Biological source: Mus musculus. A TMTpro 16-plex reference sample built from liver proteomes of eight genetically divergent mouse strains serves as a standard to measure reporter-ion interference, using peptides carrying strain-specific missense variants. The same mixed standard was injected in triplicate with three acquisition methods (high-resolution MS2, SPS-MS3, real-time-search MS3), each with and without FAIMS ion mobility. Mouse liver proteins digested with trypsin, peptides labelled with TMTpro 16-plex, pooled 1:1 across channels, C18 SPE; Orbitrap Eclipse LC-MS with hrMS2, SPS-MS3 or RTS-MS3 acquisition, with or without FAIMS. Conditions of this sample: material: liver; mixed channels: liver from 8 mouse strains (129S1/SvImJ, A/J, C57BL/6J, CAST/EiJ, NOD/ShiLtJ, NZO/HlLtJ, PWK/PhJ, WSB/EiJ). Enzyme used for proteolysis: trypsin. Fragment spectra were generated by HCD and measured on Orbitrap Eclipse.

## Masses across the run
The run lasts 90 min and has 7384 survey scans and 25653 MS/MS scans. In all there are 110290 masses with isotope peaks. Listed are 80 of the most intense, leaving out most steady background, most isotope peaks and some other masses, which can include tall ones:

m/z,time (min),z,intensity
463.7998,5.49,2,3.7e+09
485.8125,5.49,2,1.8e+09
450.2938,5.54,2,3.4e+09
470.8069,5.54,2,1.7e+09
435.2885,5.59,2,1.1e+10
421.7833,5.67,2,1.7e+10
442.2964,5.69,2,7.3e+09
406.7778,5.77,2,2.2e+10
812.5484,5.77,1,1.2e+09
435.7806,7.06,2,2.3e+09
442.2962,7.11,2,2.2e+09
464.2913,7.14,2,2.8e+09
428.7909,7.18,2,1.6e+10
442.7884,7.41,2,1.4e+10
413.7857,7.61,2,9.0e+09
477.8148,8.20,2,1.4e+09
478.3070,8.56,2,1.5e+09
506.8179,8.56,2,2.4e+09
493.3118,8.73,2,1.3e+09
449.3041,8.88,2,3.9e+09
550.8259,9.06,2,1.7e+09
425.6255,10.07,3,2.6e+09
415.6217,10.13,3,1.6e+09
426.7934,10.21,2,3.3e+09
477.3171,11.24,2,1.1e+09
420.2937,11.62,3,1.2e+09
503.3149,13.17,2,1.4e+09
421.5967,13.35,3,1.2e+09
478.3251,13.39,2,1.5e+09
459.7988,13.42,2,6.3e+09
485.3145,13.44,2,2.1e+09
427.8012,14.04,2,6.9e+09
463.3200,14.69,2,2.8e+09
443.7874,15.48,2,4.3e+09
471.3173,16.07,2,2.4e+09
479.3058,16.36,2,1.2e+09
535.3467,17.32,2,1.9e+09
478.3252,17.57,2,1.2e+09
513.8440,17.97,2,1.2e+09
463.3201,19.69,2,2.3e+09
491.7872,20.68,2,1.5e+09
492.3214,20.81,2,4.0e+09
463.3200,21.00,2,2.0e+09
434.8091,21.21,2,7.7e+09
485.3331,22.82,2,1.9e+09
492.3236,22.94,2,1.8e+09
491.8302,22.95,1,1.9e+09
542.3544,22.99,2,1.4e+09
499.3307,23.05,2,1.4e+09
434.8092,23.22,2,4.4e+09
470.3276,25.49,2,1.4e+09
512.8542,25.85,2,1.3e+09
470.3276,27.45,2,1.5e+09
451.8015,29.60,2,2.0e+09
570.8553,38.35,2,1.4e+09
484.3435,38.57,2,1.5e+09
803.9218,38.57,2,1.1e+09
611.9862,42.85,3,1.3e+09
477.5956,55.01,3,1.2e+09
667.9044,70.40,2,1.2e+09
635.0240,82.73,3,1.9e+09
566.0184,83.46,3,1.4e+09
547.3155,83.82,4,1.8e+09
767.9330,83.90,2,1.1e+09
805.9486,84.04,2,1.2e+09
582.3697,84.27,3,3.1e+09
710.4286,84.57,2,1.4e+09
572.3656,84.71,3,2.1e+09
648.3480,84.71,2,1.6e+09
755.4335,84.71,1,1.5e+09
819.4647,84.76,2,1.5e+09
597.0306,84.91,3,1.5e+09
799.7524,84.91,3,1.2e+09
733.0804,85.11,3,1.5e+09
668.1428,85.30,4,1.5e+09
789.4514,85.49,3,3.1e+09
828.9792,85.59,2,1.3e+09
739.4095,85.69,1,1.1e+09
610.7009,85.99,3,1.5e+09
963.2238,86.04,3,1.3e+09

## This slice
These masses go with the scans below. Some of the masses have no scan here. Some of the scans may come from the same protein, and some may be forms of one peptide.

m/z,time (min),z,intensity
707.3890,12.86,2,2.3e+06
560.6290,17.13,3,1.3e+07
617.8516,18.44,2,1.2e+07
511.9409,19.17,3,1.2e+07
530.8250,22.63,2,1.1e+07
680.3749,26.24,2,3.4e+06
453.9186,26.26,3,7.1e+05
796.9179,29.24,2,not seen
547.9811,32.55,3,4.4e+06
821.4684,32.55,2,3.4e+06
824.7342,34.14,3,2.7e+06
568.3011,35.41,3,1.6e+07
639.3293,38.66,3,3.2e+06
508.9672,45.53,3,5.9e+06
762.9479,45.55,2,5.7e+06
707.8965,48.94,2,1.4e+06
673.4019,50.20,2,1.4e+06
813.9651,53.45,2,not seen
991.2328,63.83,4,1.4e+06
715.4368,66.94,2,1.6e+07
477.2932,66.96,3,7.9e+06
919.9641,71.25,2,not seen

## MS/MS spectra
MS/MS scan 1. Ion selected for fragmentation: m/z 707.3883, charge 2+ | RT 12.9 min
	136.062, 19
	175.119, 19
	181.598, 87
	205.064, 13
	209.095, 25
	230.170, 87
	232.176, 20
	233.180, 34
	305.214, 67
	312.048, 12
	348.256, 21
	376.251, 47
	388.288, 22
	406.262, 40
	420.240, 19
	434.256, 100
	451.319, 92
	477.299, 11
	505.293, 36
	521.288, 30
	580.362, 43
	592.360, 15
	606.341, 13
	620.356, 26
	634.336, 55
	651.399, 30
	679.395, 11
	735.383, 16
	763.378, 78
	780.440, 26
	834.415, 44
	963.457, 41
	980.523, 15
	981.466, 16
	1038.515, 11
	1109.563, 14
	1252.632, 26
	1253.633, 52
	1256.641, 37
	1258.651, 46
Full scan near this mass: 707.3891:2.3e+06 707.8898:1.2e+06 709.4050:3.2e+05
Marked peaks:
ion	m/z
whole tag	305.21
a1	406.26
b1	434.26
y1	451.32
a2	477.30
b2	505.29
y2	580.36
a3	606.34
b3	634.34
y3	651.40
a4	735.38
b4	763.38
y4	780.44
b5	834.42
b6	963.46
y6	980.52
Sequence: [+304.2071]-EAEEAEK[+304.2071] (0.99)

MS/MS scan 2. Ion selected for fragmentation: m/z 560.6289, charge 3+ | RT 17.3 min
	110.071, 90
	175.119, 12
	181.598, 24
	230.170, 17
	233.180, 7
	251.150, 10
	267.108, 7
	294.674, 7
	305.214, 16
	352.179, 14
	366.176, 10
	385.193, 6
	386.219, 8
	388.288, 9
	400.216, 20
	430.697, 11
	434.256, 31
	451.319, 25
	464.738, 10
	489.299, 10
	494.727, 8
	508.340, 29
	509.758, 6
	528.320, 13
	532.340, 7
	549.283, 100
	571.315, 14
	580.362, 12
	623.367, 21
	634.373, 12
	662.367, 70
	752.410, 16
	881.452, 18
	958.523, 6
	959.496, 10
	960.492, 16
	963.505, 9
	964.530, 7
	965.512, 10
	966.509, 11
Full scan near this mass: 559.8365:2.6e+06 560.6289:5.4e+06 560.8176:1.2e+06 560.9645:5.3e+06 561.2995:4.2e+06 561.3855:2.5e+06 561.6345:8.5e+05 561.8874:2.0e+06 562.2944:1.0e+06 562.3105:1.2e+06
Marked peaks:
ion	m/z
H immonium	110.07
LH internal	251.15
HE internal	267.11
whole tag	305.21
DLH internal	366.18
b4^2+	400.22
b1	434.26
y1	451.32
b5^2+	464.74
y2	508.34
y6^2+	509.76
b2	549.28
y3	623.37
a3	634.37
b3	662.37
y4	752.41
y5	881.45
Sequence: [+304.2071]-EDLHEEDGK[+304.2071] (0.99)

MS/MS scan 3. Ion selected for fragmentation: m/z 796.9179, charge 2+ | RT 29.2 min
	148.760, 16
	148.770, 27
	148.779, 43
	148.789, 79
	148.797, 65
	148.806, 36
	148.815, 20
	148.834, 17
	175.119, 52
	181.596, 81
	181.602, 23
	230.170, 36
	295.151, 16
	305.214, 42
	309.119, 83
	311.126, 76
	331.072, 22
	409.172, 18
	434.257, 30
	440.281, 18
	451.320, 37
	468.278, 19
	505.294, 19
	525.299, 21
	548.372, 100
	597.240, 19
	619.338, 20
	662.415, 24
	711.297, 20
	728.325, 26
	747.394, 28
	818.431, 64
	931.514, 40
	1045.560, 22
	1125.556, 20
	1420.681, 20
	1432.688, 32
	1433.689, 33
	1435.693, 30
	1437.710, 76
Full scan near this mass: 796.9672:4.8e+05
Marked peaks:
ion	m/z
y1	175.12
y2-NH3	295.15
whole tag	305.21
a1	440.28
b1	468.28
b2	525.30
y7-NH3	711.30
y7	728.33
y11	1125.56
Sequence: [+304.2071]-YGLQVGGAAC[+57.0215]HR (0.90)

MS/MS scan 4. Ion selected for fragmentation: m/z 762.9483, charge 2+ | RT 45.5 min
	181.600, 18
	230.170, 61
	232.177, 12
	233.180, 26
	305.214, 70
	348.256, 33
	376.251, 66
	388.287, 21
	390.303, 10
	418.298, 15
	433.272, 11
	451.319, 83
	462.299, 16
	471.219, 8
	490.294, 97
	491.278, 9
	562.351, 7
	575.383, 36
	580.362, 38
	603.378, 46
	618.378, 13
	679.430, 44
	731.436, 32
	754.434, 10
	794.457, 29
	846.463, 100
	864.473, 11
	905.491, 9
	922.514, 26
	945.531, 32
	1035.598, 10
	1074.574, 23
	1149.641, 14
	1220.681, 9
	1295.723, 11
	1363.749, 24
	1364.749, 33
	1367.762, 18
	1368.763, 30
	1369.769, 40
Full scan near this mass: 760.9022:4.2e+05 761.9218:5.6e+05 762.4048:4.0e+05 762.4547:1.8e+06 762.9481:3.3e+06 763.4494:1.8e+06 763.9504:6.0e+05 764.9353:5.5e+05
Marked peaks:
ion	m/z
whole tag	305.21
a1	348.26
b1	376.25
y1	451.32
a2	462.30
NIQD internal	471.22
b2	490.29
y2-H2O	562.35
a3	575.38
y2	580.36
b3	603.38
y3	679.43
b4	731.44
precursor-NH3^2+	754.43
y4	794.46
b5	846.46
y5-NH3	905.49
y5	922.51
b6	945.53
y6	1035.60
b7	1074.57
y7	1149.64
Sequence: [+304.2071]-ANIQDVEK[+304.2071] (0.99)

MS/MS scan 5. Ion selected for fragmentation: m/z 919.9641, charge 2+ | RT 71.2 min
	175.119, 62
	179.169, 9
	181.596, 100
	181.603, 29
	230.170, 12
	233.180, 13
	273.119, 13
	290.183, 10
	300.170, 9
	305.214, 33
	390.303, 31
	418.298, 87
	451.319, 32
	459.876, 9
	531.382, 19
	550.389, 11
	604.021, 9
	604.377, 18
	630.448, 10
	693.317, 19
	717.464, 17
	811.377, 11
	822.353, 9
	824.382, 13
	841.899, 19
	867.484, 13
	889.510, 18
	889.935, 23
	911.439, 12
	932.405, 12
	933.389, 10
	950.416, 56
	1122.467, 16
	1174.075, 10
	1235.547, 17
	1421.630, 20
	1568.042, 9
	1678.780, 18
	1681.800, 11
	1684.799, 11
Marked peaks:
ion	m/z
y1	175.12
y2-NH3	273.12
WL internal	300.17
whole tag	305.21
a1	390.30
b1	418.30
b2	604.38
y7	693.32
b3	717.46
y8	822.35
b5	889.51
y9-H2O	932.41
y9-NH3	933.39
y9	950.42
y11	1122.47
y12	1235.55
y13	1421.63
Sequence: [+304.2071]-LWLGDQEGSSTADR (0.99)

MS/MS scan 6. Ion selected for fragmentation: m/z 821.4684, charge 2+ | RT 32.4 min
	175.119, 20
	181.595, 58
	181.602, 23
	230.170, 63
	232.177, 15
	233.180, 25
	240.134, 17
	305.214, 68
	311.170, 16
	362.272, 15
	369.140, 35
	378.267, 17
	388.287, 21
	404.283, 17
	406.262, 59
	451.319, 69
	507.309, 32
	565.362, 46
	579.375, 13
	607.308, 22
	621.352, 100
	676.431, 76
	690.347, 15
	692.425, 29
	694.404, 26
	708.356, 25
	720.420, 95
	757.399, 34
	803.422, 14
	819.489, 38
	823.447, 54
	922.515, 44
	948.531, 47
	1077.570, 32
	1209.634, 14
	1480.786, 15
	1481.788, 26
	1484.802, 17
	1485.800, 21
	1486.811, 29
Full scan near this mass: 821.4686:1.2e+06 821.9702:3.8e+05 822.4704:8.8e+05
Marked peaks:
ion	m/z
whole tag	305.21
a1	378.27
b1	406.26
y1	451.32
b2	507.31
y2	565.36
b3	621.35
a4	692.43
y3	694.40
b4	720.42
b5	819.49
y4	823.45
y5	922.52
b6	948.53
b7	1077.57
Sequence: [+304.2071]-TTNVVEENK[+304.2071] (0.99)

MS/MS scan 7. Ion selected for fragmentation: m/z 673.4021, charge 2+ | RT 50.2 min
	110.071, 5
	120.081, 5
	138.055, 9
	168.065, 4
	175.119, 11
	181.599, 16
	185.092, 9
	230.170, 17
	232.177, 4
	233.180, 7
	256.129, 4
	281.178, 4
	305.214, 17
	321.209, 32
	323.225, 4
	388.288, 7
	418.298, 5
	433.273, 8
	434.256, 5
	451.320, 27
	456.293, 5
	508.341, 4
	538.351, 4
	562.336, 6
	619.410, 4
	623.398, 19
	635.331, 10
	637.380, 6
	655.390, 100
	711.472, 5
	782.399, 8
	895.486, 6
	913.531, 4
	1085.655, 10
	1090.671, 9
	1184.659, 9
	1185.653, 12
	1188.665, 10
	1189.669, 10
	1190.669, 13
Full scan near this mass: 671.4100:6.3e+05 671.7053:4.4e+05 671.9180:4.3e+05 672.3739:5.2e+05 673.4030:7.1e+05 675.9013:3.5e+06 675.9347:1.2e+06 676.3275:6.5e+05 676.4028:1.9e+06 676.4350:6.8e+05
Marked peaks:
ion	m/z
F immonium	120.08
whole tag	305.21
b2	433.27
y1	451.32
b4	635.33
y3	711.47
b5	782.40
b6	895.49
y5	913.53
Sequence: [+304.2071]-AGSDFIK[+304.2071] (0.90)

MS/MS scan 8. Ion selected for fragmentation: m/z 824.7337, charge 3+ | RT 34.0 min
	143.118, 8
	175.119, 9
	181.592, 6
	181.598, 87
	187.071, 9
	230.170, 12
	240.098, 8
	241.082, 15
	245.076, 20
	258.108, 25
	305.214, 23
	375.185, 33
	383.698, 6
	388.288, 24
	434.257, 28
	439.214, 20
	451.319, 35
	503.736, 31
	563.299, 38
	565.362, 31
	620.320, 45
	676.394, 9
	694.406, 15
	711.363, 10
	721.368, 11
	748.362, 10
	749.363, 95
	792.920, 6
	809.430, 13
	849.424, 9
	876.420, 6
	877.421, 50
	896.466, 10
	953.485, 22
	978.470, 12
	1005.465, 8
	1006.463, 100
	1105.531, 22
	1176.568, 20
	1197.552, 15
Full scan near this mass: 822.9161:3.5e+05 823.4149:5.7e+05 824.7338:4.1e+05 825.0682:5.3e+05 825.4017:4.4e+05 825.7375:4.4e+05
Marked peaks:
ion	m/z
EG internal	187.07
EQ-H2O internal	240.10
DE internal	245.08
EQ internal	258.11
whole tag	305.21
b1	434.26
y1	451.32
b2	563.30
y2	565.36
b3	620.32
y3-H2O	676.39
y3	694.41
a4	721.37
b4	749.36
y4	809.43
a5	849.42
b5	877.42
y5	896.47
y6	953.49
a6	978.47
b6	1006.46
b7	1105.53
b8	1176.57
y8	1197.55
Sequence: [+304.2071]-EEGEQEVAVDEGSDENK[+304.2071] (0.99)

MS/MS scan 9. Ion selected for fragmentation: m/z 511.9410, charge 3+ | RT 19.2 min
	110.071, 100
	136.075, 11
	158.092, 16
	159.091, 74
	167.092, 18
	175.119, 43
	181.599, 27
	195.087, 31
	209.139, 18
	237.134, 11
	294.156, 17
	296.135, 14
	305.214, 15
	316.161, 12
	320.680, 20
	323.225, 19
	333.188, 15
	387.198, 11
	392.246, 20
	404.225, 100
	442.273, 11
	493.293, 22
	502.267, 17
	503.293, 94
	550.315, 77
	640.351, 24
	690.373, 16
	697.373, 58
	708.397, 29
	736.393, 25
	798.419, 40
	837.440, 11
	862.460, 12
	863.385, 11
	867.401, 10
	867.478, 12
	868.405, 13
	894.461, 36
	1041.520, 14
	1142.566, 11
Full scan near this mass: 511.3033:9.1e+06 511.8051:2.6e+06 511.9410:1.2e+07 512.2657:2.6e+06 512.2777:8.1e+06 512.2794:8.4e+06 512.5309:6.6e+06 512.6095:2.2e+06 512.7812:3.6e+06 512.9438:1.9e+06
Marked peaks:
ion	m/z
H immonium	110.07
y1-NH3	158.09
W immonium	159.09
GH-CO internal	167.09
y1	175.12
GH internal	195.09
HV-CO internal	209.14
HV internal	237.13
GHV internal	294.16
TGH internal	296.14
whole tag	305.21
y3-NH3	316.16
y6^2+	320.68
y3	333.19
y4-NH3	387.20
b1	392.25
y4	404.23
b2	493.29
y5	503.29
b3	550.32
y6	640.35
y7	697.37
a4	708.40
b4	736.39
y8	798.42
b5	837.44
b6	894.46
y10	1041.52
y11	1142.57
Sequence: [+304.2071]-STGWTGHVAGTR (0.99)

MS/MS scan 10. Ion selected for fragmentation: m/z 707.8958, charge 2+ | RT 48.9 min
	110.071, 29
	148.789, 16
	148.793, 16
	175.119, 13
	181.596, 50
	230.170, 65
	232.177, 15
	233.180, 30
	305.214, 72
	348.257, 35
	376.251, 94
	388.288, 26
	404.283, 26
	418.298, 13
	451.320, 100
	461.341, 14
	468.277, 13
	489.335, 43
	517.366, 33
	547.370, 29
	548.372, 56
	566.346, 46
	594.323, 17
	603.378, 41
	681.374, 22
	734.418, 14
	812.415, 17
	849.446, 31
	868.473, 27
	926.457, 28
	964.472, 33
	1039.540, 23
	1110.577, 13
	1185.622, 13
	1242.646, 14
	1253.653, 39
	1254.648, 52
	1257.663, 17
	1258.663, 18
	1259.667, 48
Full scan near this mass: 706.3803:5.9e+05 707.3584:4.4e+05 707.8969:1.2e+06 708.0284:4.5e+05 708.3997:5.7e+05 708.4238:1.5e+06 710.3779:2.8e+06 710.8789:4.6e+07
Marked peaks:
ion	m/z
whole tag	305.21
a1	348.26
b1	376.25
y1	451.32
a2	461.34
b2	489.34
y2	566.35
b3	603.38
y3	681.37
b4	734.42
y4	812.42
b5	849.45
y5	926.46
b6	964.47
y6	1039.54
Sequence: [+304.2071]-ALNMDDK[+304.2071] (0.99)

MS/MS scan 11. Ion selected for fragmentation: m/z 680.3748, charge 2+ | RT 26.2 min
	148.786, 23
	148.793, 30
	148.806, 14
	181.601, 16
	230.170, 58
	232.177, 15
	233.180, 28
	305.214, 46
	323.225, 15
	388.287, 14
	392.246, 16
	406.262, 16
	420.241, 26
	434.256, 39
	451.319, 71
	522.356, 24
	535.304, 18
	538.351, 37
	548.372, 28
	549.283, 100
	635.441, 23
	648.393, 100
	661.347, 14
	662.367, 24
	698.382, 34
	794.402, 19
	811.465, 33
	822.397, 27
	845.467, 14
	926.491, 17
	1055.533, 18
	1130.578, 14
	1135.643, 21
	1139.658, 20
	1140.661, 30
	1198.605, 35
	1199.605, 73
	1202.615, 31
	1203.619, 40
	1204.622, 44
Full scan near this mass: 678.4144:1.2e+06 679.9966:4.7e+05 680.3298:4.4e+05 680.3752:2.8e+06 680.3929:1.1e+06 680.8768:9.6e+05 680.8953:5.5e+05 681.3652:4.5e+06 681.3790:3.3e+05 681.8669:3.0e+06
Marked peaks:
ion	m/z
whole tag	305.21
a1	406.26
b1	434.26
y1	451.32
y2	538.35
b2	549.28
a5	794.40
y5	811.47
b5	822.40
y6	926.49
Sequence: [+304.2071]-EDAMASK[+304.2071] (0.85); else something else (0.15)

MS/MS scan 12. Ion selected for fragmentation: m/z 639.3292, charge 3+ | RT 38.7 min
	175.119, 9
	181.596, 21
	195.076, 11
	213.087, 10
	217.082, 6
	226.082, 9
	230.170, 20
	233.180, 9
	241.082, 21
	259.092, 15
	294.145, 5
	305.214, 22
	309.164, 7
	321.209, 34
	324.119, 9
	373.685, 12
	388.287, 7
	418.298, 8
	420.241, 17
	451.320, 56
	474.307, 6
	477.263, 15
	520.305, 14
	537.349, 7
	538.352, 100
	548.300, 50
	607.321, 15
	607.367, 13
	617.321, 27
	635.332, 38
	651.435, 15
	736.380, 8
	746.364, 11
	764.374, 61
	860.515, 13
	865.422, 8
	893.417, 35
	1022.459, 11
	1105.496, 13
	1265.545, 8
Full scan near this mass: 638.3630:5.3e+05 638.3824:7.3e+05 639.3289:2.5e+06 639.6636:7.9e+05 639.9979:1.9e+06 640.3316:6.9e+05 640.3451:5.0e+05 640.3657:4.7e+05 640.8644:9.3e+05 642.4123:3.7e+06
Marked peaks: no ion series assigned
Sequence: unidentified

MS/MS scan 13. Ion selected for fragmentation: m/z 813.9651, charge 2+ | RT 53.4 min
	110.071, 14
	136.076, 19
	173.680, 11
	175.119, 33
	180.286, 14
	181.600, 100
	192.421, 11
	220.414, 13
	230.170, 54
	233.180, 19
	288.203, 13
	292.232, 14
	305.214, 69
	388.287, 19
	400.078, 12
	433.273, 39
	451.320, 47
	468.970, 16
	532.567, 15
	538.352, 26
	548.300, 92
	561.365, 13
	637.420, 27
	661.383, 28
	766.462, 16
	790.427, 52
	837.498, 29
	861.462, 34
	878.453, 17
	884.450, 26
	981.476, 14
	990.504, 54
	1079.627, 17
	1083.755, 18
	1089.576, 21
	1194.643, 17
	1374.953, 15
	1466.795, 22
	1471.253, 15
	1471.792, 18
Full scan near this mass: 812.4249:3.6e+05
Marked peaks:
ion	m/z
whole tag	305.21
b1	433.27
y1	451.32
y2	538.35
b2	548.30
y3	637.42
b3	661.38
y4	766.46
b4	790.43
y5	837.50
b5	861.46
b6	990.50
y7	1079.63
b7	1089.58
y8	1194.64
Sequence: [+304.2071]-QDLEAEVSK[+304.2071] (0.99)

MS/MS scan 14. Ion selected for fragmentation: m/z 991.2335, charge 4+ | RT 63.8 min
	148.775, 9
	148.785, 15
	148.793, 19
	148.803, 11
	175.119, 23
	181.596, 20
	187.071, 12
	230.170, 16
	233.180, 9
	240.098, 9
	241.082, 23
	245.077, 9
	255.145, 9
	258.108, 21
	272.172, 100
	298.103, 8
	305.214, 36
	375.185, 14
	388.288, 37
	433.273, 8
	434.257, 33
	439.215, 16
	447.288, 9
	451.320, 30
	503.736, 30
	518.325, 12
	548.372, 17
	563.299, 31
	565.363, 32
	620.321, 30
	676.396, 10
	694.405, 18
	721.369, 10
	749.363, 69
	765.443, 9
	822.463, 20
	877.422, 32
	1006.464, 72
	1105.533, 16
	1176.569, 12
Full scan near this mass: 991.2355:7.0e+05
Against scan 8, this peptide measures about 1489.73 Da heavier. The peaks in common include that scan's b4, b5, b6, b7, b8, y1, y2 and y3.
Marked peaks:
ion	m/z
EG internal	187.07
EQ-H2O internal	240.10
DE internal	245.08
EQ internal	258.11
whole tag	305.21
b1	434.26
y1	451.32
b2	563.30
y2	565.36
b3	620.32
y3-H2O	676.40
y3	694.41
a4	721.37
b4	749.36
y4	765.44
y5	822.46
b5	877.42
b6	1006.46
b7	1105.53
b8	1176.57
Sequence: [+304.2071]-EEGEQEVAVDEGSDENK[+304.2071]VEAEEEGAENK[+304.2071] (0.90)

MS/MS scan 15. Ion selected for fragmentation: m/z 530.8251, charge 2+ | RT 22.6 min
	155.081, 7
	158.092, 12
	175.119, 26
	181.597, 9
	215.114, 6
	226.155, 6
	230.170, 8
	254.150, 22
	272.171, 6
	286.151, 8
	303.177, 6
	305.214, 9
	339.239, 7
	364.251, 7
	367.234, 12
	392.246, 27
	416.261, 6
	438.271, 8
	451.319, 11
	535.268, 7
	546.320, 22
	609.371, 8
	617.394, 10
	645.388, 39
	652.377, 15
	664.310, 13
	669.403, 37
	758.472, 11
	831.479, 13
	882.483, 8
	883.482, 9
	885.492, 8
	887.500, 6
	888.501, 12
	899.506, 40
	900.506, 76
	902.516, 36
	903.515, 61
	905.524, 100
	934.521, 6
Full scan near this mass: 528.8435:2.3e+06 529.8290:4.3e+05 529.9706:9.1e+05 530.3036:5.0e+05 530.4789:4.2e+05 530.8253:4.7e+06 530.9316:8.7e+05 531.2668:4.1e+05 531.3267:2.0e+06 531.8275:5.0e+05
Marked peaks:
ion	m/z
y1-NH3	158.09
y1	175.12
y2-NH3	215.11
PGV internal	254.15
y3-NH3	286.15
y3	303.18
whole tag	305.21
a1	364.25
PGVL internal	367.23
b1	392.25
y4	416.26
PGVLA internal	438.27
b3	546.32
a4	617.39
b4	645.39
y7-NH3	652.38
y7	669.40
b5	758.47
Sequence: [+304.2071]-SPGVLAGR (0.99)

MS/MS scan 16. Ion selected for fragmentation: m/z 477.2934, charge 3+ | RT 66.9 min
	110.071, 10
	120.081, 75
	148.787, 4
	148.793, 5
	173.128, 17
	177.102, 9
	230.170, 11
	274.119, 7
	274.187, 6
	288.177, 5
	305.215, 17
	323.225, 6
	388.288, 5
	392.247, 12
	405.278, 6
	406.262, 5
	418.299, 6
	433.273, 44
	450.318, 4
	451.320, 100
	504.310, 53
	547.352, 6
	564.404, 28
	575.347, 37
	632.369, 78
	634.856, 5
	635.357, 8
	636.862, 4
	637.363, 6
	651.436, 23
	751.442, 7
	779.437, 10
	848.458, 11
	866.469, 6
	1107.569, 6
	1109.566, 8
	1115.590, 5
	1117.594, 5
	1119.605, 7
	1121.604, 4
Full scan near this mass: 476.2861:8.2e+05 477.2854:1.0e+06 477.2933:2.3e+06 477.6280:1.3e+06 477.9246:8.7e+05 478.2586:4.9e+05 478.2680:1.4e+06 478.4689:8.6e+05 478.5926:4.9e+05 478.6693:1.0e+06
Marked peaks:
ion	m/z
F immonium	120.08
whole tag	305.22
a1	405.28
b1	433.27
y1	451.32
b2	504.31
a3	547.35
y2	564.40
b3	575.35
b4	632.37
y3	651.44
a5	751.44
b5	779.44
b6-H2O	848.46
b6	866.47
Sequence: [+304.2071]-QAAGFSLK[+304.2071] (0.99)

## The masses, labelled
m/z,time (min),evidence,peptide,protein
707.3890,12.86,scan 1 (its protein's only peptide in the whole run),[+304.2071]-EAEEAEK[+304.2071],Rwdd1 (rests on one peptide)
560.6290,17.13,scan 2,[+304.2071]-EDLHEEDGK[+304.2071],Hmgn5
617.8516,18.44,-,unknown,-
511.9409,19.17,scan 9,[+304.2071]-STGWTGHVAGTR,Qprt
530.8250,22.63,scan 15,[+304.2071]-SPGVLAGR,Qprt
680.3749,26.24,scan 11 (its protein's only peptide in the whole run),[+304.2071]-EDAMASK[+304.2071],Smpd5 (rests on one peptide)
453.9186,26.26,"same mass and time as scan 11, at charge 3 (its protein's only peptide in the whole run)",[+304.2071]-EDAMASK[+304.2071],Smpd5 (rests on one peptide)
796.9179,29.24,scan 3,[+304.2071]-YGLQVGGAAC[+57.0215]HR,Qprt
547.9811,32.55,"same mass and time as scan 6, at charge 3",[+304.2071]-TTNVVEENK[+304.2071],Hmgn5
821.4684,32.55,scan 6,[+304.2071]-TTNVVEENK[+304.2071],Hmgn5
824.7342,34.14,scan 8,[+304.2071]-EEGEQEVAVDEGSDENK[+304.2071],Hmgn5
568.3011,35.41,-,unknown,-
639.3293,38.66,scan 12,unknown,-
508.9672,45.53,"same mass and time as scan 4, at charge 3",[+304.2071]-ANIQDVEK[+304.2071],Hmgn5
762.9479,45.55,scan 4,[+304.2071]-ANIQDVEK[+304.2071],Hmgn5
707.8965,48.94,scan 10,[+304.2071]-ALNMDDK[+304.2071],Dera
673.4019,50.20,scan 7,[+304.2071]-AGSDFIK[+304.2071],Dera
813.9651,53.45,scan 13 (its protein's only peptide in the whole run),[+304.2071]-QDLEAEVSK[+304.2071],Diaph1 (rests on one peptide)
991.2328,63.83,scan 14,[+304.2071]-EEGEQEVAVDEGSDENK[+304.2071]VEAEEEGAENK[+304.2071],Hmgn5
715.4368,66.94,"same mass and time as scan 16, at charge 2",[+304.2071]-QAAGFSLK[+304.2071],Qprt
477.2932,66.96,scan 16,[+304.2071]-QAAGFSLK[+304.2071],Qprt
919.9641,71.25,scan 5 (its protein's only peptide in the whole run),[+304.2071]-LWLGDQEGSSTADR,Pex5 (rests on one peptide)

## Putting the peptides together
- Scans 2, 4, 6, 8 and 14: 5 peptides of High mobility group nucleosome-binding domain-containing protein 5 (Hmgn5, Q9JL35). These scans cover residues 45-53, 127-134, 255-263 and 364-391 of its 406 residues.
- Scans 3, 9, 15 and 16: 4 peptides of Nicotinate-nucleotide pyrophosphorylase [carboxylating] (Qprt, Q91X91). These scans cover residues 50-57, 127-138, 150-161 and 190-197 of its 299 residues.
- Scans 7 and 10: 2 peptides of Deoxyribose-phosphate aldolase (Dera, Q91YP3). These scans cover residues 86-92 and 212-218 of its 318 residues.